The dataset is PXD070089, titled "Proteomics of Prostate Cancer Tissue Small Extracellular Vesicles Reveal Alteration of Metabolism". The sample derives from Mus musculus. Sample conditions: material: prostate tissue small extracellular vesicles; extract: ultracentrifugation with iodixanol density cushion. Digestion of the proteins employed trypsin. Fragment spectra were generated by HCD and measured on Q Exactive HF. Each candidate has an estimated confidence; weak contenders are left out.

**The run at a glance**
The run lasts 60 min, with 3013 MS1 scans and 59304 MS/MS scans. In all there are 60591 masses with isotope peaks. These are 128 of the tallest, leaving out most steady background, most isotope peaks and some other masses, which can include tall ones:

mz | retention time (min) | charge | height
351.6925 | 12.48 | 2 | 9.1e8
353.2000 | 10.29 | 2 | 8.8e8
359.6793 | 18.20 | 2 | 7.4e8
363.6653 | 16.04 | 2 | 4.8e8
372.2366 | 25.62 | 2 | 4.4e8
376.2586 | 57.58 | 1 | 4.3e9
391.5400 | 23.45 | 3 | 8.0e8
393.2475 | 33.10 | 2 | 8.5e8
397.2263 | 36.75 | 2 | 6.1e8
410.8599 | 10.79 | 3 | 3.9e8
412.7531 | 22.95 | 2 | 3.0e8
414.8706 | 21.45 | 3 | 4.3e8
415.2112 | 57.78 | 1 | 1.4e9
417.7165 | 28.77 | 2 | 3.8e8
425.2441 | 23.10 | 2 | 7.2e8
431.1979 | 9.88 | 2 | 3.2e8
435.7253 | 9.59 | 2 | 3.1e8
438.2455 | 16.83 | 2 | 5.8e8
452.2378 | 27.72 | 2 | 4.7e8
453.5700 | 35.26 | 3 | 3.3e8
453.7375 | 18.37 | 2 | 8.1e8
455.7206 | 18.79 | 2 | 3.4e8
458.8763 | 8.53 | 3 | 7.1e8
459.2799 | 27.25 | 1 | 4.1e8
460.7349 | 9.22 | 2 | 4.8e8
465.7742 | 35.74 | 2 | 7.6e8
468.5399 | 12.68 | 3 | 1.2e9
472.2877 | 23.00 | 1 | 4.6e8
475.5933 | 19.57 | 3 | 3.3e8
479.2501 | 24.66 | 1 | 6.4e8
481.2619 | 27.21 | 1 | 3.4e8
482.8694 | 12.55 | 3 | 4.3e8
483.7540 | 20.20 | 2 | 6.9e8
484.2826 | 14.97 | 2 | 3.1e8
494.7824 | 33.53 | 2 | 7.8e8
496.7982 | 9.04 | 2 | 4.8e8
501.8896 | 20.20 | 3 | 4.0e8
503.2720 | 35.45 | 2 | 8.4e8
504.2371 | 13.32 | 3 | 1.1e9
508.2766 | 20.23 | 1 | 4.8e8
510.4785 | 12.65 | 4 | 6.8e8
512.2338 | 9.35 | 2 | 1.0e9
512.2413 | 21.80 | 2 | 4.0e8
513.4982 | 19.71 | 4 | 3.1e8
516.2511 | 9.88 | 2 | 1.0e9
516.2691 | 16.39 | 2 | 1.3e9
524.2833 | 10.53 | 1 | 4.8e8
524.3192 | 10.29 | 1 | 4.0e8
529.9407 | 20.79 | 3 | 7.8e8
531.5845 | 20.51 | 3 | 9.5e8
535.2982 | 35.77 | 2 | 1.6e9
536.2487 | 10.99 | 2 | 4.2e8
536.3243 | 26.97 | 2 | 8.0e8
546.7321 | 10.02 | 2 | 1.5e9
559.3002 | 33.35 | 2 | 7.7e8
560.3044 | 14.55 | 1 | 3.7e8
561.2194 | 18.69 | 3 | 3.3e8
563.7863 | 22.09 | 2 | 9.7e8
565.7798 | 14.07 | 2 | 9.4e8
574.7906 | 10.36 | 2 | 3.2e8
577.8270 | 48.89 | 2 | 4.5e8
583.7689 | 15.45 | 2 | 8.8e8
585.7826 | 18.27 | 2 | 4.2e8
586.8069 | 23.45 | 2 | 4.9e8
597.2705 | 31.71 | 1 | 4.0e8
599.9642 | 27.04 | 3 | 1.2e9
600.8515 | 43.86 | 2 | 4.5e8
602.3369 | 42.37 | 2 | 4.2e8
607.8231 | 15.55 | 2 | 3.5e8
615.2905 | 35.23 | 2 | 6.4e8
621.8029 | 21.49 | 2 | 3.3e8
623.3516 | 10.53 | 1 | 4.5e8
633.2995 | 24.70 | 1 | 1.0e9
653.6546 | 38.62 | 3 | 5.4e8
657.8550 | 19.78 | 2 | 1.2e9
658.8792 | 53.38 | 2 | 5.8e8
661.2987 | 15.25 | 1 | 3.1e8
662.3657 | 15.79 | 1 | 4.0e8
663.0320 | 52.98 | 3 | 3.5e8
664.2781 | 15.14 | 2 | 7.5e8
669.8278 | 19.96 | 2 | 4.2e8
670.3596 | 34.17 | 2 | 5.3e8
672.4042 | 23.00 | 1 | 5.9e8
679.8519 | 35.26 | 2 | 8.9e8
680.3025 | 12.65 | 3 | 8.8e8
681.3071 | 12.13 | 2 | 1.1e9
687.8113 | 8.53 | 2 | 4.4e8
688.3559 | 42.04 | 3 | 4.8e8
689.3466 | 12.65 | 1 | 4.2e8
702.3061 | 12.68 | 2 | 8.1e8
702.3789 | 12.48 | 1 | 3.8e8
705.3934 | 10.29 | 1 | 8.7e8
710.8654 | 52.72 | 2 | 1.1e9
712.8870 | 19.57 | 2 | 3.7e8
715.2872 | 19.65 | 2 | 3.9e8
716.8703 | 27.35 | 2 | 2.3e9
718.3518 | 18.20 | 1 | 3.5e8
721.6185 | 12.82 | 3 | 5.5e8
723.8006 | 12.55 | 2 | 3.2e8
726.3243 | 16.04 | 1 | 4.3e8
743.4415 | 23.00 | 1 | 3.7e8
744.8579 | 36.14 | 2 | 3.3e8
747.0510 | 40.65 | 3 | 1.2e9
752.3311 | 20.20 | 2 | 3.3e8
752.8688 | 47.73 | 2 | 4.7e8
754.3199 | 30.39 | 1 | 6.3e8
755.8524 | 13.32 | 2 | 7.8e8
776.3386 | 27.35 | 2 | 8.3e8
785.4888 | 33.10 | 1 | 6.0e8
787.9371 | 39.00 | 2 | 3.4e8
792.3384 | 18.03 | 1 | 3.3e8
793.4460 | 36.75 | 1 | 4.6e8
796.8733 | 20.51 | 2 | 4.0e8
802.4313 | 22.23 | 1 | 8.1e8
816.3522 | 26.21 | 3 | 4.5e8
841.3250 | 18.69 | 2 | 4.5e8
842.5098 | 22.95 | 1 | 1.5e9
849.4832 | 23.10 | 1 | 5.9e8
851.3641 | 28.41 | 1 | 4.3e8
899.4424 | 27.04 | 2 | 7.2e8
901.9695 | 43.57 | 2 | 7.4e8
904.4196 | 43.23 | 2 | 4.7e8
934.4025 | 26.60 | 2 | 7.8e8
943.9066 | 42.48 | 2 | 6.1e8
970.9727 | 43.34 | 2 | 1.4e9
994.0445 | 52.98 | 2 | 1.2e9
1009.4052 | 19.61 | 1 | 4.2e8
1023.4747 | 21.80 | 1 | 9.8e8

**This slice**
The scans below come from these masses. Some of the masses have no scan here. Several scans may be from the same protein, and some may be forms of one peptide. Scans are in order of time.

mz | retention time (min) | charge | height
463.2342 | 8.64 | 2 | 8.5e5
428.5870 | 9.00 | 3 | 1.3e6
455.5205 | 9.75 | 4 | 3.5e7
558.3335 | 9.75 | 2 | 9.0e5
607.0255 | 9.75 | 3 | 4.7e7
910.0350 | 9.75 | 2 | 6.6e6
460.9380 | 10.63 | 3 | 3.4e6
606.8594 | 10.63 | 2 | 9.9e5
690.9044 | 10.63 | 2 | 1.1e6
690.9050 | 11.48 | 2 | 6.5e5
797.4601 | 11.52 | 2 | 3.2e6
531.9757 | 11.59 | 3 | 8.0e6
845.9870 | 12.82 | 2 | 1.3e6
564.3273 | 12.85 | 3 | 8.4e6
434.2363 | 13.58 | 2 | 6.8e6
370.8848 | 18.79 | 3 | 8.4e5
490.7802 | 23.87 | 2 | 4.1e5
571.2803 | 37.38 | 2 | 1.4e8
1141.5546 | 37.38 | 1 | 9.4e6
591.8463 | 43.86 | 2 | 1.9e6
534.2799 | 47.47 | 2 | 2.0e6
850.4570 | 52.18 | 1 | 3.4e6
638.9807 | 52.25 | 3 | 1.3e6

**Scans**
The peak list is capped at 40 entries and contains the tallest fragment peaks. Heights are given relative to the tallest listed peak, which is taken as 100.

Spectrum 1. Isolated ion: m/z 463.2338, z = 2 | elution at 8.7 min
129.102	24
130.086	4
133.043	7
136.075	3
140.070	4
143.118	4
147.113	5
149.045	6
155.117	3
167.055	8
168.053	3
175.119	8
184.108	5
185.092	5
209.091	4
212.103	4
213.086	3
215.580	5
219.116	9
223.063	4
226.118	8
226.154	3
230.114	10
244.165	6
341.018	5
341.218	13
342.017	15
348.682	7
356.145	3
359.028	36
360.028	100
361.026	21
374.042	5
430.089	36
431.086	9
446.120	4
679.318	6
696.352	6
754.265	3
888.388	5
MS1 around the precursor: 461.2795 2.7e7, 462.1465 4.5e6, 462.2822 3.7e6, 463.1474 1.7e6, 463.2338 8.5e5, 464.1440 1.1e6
Fragment assignments: y1-H2O at 129.102, y1-NH3 at 130.086, y1 at 147.113, b2-H2O at 212.103, b2-NH3 at 213.086, y2-H2O at 226.154, b2 at 230.114, y2 at 244.165, y3 at 341.218, y6^2 at 348.682, y6 at 696.352
First choice: QTPEEPPK
Estimated confidence: 0.98
Source protein: Myosin-binding protein C, fast-type (Mybpc2, Q5XKE0)

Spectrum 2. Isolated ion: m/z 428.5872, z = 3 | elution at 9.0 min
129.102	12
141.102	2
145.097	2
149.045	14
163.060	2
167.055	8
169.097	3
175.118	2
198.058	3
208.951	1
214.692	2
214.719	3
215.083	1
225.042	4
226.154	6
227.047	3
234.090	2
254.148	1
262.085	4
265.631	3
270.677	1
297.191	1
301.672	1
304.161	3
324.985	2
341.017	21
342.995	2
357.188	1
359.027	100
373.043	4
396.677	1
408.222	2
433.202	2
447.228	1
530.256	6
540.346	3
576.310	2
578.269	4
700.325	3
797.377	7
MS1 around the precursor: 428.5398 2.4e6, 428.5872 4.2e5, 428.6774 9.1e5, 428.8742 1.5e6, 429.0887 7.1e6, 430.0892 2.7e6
Fragment assignments: y1-H2O at 129.102, a2 at 141.102, b2 at 169.097, y2-H2O at 226.154, y5^2 at 270.677, b5 at 408.222, y5 at 540.346, b7 at 576.310
First choice: APAPAPAPAPAKPK
Estimated confidence: 0.45
Source protein: Myosin light chain 1/3, skeletal muscle isoform (Myl1, P05977), if the peptide is right

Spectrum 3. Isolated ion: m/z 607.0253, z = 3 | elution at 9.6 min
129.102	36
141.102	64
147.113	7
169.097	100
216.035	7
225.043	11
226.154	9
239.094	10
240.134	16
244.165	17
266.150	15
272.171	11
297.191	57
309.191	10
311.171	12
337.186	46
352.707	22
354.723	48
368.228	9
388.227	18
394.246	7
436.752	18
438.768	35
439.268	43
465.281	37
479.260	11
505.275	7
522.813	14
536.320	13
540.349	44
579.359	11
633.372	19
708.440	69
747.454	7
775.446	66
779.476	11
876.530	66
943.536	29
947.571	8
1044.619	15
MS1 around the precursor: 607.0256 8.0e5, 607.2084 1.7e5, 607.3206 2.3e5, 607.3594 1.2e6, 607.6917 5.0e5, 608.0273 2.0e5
Fragment assignments: y1-H2O at 129.102, int PA-CO at 141.102, y1 at 147.113, int PA at 169.097, b2 at 226.154, int PAA at 240.134, y2 at 244.165, int PAP at 266.150, b3 at 297.191, int PAAA at 311.171, int APAP at 337.186, b8^2 at 352.707, y7^2 at 354.723, b4 at 368.228, b9^2 at 388.227, int PAKP at 394.246, b10^2 at 436.752, y9^2 at 438.768, b5 at 439.268, int PAPAK at 465.281, int PAAAPA at 479.260, int PAPAPA at 505.275, y11^2 at 522.813, b6 at 536.320, y5 at 540.349, y7 at 708.440, a9 at 747.454, b9 at 775.446, y8 at 779.476, y9 at 876.530, b11 at 943.536, y10 at 947.571, y11 at 1044.619
First choice: KPAAAPAPAPAPAPAPAKPK
Estimated confidence: 0.98
Source protein: Myosin light chain 1/3, skeletal muscle isoform (Myl1, P05977)

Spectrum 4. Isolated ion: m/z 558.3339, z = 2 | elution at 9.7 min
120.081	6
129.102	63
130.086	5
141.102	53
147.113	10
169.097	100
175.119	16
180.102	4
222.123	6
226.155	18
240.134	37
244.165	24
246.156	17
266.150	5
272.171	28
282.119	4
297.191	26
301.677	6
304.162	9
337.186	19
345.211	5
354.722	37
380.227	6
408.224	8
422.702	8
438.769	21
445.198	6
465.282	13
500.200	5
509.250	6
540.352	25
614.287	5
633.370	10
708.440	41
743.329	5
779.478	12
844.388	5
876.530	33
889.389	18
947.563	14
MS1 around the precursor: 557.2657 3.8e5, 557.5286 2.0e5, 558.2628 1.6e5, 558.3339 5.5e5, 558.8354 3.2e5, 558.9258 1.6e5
Compared with scan 3, this peptide measures about 703.40 Da lighter. The two peak together, so the shorter may have broken off the longer in the ion source. Shared peaks include scan 3's y2, y5, y7, y7^2, y8, y9, y9^2 and y10. Moved by the same mass: scan 3's b11 to 240.134 (b3 here).
Fragment assignments: y1-H2O at 129.102, y1-NH3 at 130.086, a2 at 141.102, y1 at 147.113, b2 at 169.097, b3-H2O at 222.123, y2-H2O at 226.155, b3 at 240.134, y2 at 244.165, int PAP at 266.150, int PAK at 297.191, b4 at 337.186, y7^2 at 354.722, a5 at 380.227, b5 at 408.224, y9^2 at 438.769, int PAPAK at 465.282, y5 at 540.352, y7 at 708.440, y8 at 779.478, y9 at 876.530, y10 at 947.563
First choice: APAPAPAPAKPK
Estimated confidence: 0.99
Source protein: Myosin light chain 1/3, skeletal muscle isoform (Myl1, P05977)

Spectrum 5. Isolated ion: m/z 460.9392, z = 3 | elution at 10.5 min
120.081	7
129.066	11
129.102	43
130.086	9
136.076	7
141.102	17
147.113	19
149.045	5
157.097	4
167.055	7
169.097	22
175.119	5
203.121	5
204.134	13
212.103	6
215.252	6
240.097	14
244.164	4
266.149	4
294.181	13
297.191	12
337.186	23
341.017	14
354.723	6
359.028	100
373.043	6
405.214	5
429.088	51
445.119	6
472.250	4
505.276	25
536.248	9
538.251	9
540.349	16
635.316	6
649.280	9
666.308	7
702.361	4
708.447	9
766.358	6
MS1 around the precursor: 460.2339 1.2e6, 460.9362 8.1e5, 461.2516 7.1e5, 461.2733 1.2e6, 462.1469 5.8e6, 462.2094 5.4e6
Against scan 4, the neutral mass is about 265.14 Da heavier. The peaks in common include scan 4's y1, y2, y5 and y7^2. Moved by the same mass: scan 4's b3 to 505.276 (b6 here).
Fragment assignments: y1-H2O at 129.102, y1-NH3 at 130.086, a2 at 141.102, y1 at 147.113, b2 at 169.097, y2 at 244.164, b3 at 266.149, int PAK at 297.191, b4 at 337.186, y7^2 at 354.723, b6 at 505.276, y5 at 540.349
First choice: PAPAPAPAPAPAKPK
Estimated confidence: 0.99
Source protein: Myosin light chain 1/3, skeletal muscle isoform (Myl1, P05977)

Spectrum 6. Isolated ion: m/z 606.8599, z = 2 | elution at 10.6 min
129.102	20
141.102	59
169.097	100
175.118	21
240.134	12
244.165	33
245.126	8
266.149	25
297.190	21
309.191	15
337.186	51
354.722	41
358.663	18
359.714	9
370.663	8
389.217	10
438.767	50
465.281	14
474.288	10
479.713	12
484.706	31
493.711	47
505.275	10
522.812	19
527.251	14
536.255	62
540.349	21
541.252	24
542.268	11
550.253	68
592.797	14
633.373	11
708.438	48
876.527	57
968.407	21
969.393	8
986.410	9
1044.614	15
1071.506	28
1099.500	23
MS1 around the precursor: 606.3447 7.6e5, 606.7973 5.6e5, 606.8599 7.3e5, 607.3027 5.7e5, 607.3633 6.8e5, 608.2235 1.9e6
Relative to scan 4, this peptide measures about 97.05 Da heavier. Recurring here: that scan's y2, y5, y7, y7^2, y9 and y9^2. Shifted by that mass: scan 4's b2 to 266.149 (b3 here), b3 to 337.186 (b4 here), b5 to 505.275 (b6 here), y10 to 1044.614 (y11 here).
Fragment assignments: y1-H2O at 129.102, a2 at 141.102, b2 at 169.097, int APA at 240.134, y2 at 244.165, b3 at 266.149, int PAK at 297.190, a4 at 309.191, b4 at 337.186, y7^2 at 354.722, y9^2 at 438.767, int PAPAK at 465.281, y10^2 at 474.288, b6 at 505.275, y11^2 at 522.812, y5 at 540.349, y7 at 708.438, y9 at 876.527, y11 at 1044.614
First choice: PAPAPAPAPAKPK
Estimated confidence: 0.99
Source protein: Myosin light chain 1/3, skeletal muscle isoform (Myl1, P05977)

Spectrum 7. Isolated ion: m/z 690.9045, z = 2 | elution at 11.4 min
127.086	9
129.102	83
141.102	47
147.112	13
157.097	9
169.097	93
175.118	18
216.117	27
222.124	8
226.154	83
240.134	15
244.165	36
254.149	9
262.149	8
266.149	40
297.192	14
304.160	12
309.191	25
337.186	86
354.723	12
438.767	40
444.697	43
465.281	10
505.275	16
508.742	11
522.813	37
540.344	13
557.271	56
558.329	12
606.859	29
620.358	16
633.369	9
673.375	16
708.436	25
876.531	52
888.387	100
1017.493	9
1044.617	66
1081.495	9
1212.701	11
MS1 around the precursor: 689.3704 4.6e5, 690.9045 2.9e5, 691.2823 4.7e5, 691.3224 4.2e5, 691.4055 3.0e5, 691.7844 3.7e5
Same neutral mass as scan 5, in a different charge state. Recurring here: scan 5's b2, b3, b4, b6, y1, y2, y5 and y7^2.
Fragment assignments: y1-H2O at 129.102, a2 at 141.102, y1 at 147.112, b2 at 169.097, y2-H2O at 226.154, int APA at 240.134, y2 at 244.165, b3 at 266.149, int PAK at 297.192, a4 at 309.191, b4 at 337.186, y7^2 at 354.723, y9^2 at 438.767, int PAPAK at 465.281, b6 at 505.275, y11^2 at 522.813, y5 at 540.344, y12^2 at 558.329, y13^2 at 606.859, y7 at 708.436, y9 at 876.531, y11 at 1044.617, y13 at 1212.701
First choice: PAPAPAPAPAPAKPK
Estimated confidence: 0.99
Source protein: Myosin light chain 1/3, skeletal muscle isoform (Myl1, P05977)

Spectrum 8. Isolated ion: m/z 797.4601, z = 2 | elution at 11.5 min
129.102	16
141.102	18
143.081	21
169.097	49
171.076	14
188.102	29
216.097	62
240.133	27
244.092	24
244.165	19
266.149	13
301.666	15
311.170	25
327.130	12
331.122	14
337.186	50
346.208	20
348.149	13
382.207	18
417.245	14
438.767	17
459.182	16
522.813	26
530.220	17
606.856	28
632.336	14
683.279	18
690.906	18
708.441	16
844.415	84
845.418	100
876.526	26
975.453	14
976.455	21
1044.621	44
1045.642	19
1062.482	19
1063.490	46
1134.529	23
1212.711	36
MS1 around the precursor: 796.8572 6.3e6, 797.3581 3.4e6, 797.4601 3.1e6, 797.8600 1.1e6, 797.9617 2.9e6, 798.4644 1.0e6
Against scan 7, the neutral mass is about 213.11 Da heavier. Shared peaks include scan 7's y2, y7, y9, y9^2, y11, y11^2, y13 and y13^2. Shifted by that mass: scan 7's b2 to 382.207 (b5 here).
Fragment assignments: y1-H2O at 129.102, b2 at 143.081, int AAP at 240.133, y2 at 244.165, int PAP at 266.149, b4 at 311.170, int APAP at 337.186, b5 at 382.207, y9^2 at 438.767, y11^2 at 522.813, y13^2 at 606.856, y15^2 at 690.906, y7 at 708.441, y9 at 876.526, y11 at 1044.621, y13 at 1212.711
First choice: AAAPAPAPAPAPAPAKPK
Estimated confidence: 0.90
Source protein: Myosin light chain 1/3, skeletal muscle isoform (Myl1, P05977)

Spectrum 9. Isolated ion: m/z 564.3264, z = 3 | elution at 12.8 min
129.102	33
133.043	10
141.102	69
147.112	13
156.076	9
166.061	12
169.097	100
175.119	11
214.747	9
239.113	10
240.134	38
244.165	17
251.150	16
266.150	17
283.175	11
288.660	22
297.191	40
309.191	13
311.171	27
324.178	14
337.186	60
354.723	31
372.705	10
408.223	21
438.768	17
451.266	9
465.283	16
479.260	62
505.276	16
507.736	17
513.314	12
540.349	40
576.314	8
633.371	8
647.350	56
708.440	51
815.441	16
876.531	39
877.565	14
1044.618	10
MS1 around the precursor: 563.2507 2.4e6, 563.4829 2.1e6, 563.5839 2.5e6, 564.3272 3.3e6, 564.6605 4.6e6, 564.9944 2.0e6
Compared with scan 8, the neutral mass is about 97.05 Da heavier. The peaks in common include that scan's y2, y7, y9, y9^2 and y11. Shifted by that mass: that scan's b2 to 240.134 (b3 here), b4 to 408.223 (b5 here), b5 to 479.260 (b6 here).
Fragment assignments: y1-H2O at 129.102, a2 at 141.102, y1 at 147.112, b2 at 169.097, b3 at 240.134, y2 at 244.165, int PAP at 266.150, a4 at 283.175, int PAK at 297.191, b4 at 311.171, int APAP at 337.186, y7^2 at 354.723, b5 at 408.223, y9^2 at 438.768, a6 at 451.266, int PAPAK at 465.283, b6 at 479.260, int PAPAPA at 505.276, y5 at 540.349, b7 at 576.314, b8 at 647.350, y7 at 708.440, b10 at 815.441, y9 at 876.531, y11 at 1044.618
First choice: PAAAPAPAPAPAPAPAKPK
Estimated confidence: 0.99
Source protein: Myosin light chain 1/3, skeletal muscle isoform (Myl1, P05977)

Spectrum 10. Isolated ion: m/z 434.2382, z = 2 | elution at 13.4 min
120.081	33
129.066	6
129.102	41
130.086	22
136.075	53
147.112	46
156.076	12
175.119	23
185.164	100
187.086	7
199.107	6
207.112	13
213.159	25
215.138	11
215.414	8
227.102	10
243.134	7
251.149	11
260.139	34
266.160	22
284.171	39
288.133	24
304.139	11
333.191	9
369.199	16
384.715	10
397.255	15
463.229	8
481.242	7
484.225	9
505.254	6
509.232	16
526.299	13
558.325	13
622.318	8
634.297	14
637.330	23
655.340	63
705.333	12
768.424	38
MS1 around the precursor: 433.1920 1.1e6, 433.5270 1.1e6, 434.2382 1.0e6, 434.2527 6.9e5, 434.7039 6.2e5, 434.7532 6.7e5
Fragment assignments: y1 at 175.119, b2 at 251.149, a4 at 481.242, b4 at 509.232, b5 at 622.318
First choice: HLEELAR
Estimated confidence: 0.45
Source protein: Xaa-Pro dipeptidase (Pepd, Q11136), if the peptide is right

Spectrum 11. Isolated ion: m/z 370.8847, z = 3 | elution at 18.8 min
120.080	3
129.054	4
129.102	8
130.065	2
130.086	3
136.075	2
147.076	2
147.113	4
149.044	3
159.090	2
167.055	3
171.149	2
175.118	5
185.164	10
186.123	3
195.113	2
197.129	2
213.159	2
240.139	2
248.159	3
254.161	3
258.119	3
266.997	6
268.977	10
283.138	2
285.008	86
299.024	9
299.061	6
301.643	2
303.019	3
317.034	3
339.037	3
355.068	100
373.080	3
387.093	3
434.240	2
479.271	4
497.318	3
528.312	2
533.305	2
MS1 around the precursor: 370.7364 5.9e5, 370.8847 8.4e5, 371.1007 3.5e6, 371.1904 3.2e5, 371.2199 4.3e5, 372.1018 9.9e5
Fragment assignments: y1-H2O at 129.102, y1-NH3 at 130.086, y1 at 147.113, Imm-W at 159.090, b4^2 at 240.139, y2 at 248.159, b2 at 254.161, y3 at 434.240, b4 at 479.271, y4 at 533.305
First choice: PRPQVVWTK
Estimated confidence: 0.90
Source protein: Myosin-binding protein C, fast-type (Mybpc2, Q5XKE0)

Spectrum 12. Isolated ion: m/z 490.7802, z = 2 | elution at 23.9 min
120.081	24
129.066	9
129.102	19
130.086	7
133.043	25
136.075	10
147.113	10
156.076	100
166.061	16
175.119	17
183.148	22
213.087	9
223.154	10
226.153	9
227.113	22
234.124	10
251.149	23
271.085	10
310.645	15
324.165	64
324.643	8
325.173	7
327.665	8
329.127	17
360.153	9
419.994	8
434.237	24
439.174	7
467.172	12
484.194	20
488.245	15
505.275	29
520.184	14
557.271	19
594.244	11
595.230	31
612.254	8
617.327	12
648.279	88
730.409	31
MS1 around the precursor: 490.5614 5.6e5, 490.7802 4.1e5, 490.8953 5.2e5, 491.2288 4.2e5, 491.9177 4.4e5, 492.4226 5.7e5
Fragment assignments: y1 at 175.119, a2 at 223.154, b2 at 251.149, y7^2 at 434.237, y5 at 617.327, y6 at 730.409
First choice: IHLEELAR
Estimated confidence: 0.90
Source protein: Xaa-Pro dipeptidase (Pepd, Q11136)

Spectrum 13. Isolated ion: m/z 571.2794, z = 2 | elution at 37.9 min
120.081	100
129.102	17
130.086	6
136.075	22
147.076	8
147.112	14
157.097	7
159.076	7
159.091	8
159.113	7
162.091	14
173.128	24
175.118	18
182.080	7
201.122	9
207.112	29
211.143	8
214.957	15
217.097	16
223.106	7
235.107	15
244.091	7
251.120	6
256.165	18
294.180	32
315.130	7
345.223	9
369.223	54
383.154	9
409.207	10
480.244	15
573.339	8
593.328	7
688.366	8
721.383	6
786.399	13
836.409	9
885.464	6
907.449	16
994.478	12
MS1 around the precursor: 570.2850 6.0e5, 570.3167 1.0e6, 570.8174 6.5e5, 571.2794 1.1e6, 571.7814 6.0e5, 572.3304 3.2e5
Fragment assignments: Imm-F at 120.081, y1-H2O at 129.102, y1-NH3 at 130.086, y1 at 147.112, int SA at 159.076, a2 at 207.112, b2-H2O at 217.097, b2 at 235.107, int DQ at 244.091, y2 at 294.180, int ADQ at 315.130, y3 at 409.207, y4 at 480.244, y5 at 593.328, y6 at 721.383, y7 at 836.409, y8 at 907.449, y9 at 994.478
First choice: FSADQIADFK
Estimated confidence: 0.99
Source protein: a variant or close relative of Myosin light chain 1/3, skeletal muscle isoform (Myl1, P05977)

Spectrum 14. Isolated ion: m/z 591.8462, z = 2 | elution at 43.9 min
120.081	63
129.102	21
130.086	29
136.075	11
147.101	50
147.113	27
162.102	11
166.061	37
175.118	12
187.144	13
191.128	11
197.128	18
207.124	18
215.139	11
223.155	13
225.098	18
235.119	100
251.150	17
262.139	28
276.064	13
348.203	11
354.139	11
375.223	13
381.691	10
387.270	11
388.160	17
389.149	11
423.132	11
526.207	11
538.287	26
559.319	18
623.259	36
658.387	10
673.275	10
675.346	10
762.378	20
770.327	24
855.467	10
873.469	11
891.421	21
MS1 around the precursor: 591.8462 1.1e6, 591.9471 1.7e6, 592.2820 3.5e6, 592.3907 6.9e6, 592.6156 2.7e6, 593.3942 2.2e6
Fragment assignments: y1 at 175.118, a2 at 187.144, b2-H2O at 197.128, b2 at 215.139, y3 at 387.270, y5 at 559.319, y6 at 658.387, y8 at 855.467
First choice: ITLS[Dehydrated]QVGDVLR
Estimated confidence: 0.30
Runners-up: IT[Dehydrated]LSQVGDVLR [0.05]
Source protein: Myosin light chain 1/3, skeletal muscle isoform (Myl1, P05977), if the peptide is right

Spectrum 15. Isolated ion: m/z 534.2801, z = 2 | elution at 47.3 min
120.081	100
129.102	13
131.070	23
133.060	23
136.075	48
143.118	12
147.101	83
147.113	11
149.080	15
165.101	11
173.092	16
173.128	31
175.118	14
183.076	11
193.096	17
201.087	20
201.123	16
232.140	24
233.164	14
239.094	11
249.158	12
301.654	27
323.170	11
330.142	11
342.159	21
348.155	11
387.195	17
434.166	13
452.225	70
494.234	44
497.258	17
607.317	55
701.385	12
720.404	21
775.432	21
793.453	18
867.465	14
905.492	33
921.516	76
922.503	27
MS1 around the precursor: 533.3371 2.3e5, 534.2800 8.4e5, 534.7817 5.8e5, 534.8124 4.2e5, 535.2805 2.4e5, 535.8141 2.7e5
Fragment assignments: Imm-F at 120.081, a2 at 173.092, y1 at 175.118, b2-H2O at 183.076, b2 at 201.087, b3-H2O at 330.142, b3 at 348.155, y3 at 494.234, y4 at 607.317, y5 at 720.404, y6 at 867.465
First choice: EAFLLFD[Carbamidomethyl]R
Estimated confidence: 0.70
Source protein: Myosin light chain 1/3, skeletal muscle isoform (Myl1, P05977) (or a close relative), if the peptide is right

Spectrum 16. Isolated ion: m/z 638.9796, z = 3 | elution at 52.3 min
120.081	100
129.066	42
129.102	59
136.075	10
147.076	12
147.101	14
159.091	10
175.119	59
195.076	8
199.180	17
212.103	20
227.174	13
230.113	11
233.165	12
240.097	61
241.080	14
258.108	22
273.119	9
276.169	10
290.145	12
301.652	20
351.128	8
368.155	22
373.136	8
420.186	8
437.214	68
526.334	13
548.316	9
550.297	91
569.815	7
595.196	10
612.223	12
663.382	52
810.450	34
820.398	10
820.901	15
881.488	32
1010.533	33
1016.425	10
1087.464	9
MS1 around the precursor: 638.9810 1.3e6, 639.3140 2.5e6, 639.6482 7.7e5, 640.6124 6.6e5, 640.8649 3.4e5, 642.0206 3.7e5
Fragment assignments: Imm-F at 120.081, y1 at 175.119, int LL-CO at 199.180, int LL at 227.174, a2 at 230.113, b2-H2O at 240.097, b2-NH3 at 241.080, b2 at 258.108, y2-NH3 at 273.119, int FK at 276.169, y2 at 290.145, b3-H2O at 368.155, int QED at 373.136, y3-NH3 at 420.186, y3 at 437.214, y4 at 550.297, y9^2 at 569.815, b5-H2O at 612.223, y5 at 663.382, y6 at 810.450, y13-NH3^2 at 820.901, y7 at 881.488, y8 at 1010.533, b8-H2O at 1016.425, b9-H2O at 1087.464
First choice: EQQEDFKEAFLLFDR
Estimated confidence: 0.99
Source protein: Myosin light chain 1/3, skeletal muscle isoform (Myl1, P05977)

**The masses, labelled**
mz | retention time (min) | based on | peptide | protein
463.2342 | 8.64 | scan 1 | QTPEEPPK | Mybpc2
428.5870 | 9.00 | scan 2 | APAPAPAPAPAKPK (only a guess) | Myl1, if the peptide is right
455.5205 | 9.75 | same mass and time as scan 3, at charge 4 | KPAAAPAPAPAPAPAPAKPK | Myl1
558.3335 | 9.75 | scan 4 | APAPAPAPAKPK | Myl1
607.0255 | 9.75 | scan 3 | KPAAAPAPAPAPAPAPAKPK | Myl1
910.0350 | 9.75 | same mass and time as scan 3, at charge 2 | KPAAAPAPAPAPAPAPAKPK | Myl1
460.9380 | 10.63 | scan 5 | PAPAPAPAPAPAKPK | Myl1
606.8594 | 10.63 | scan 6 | PAPAPAPAPAKPK | Myl1
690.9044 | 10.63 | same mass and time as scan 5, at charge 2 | PAPAPAPAPAPAKPK | Myl1
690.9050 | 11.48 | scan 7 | PAPAPAPAPAPAKPK | Myl1
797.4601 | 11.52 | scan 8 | AAAPAPAPAPAPAPAKPK | Myl1
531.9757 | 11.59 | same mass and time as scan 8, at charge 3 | AAAPAPAPAPAPAPAKPK | Myl1
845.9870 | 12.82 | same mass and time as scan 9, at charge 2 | PAAAPAPAPAPAPAPAKPK | Myl1
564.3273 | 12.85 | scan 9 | PAAAPAPAPAPAPAPAKPK | Myl1
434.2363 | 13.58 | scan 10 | HLEELAR (only a guess) | Pepd, if the peptide is right
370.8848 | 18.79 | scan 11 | PRPQVVWTK | Mybpc2
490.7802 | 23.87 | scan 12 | IHLEELAR | Pepd
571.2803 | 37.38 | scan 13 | FSADQIADFK | a variant or close relative of Myl1
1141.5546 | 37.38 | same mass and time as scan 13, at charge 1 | FSADQIADFK | a variant or close relative of Myl1
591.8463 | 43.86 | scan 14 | ITLS[Dehydrated]QVGDVLR (only a guess) | Myl1, if the peptide is right
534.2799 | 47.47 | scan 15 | EAFLLFD[Carbamidomethyl]R (uncertain) | Myl1 (or a close relative), if the peptide is right
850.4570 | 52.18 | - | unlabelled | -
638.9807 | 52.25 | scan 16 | EQQEDFKEAFLLFDR | Myl1

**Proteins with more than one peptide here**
- Scans 1 and 11: 2 peptides of Myosin-binding protein C, fast-type (Mybpc2, Q5XKE0). These scans cover residues 25-32 and 863-871 of its 1136 residues.
- Scans 3, 4, 5, 6, 7, 8, 9, 13 and 16: 8 peptides of Myosin light chain 1/3, skeletal muscle isoform (Myl1, P05977) or of its close relatives. Scans 2, 14 and 15 may belong here too.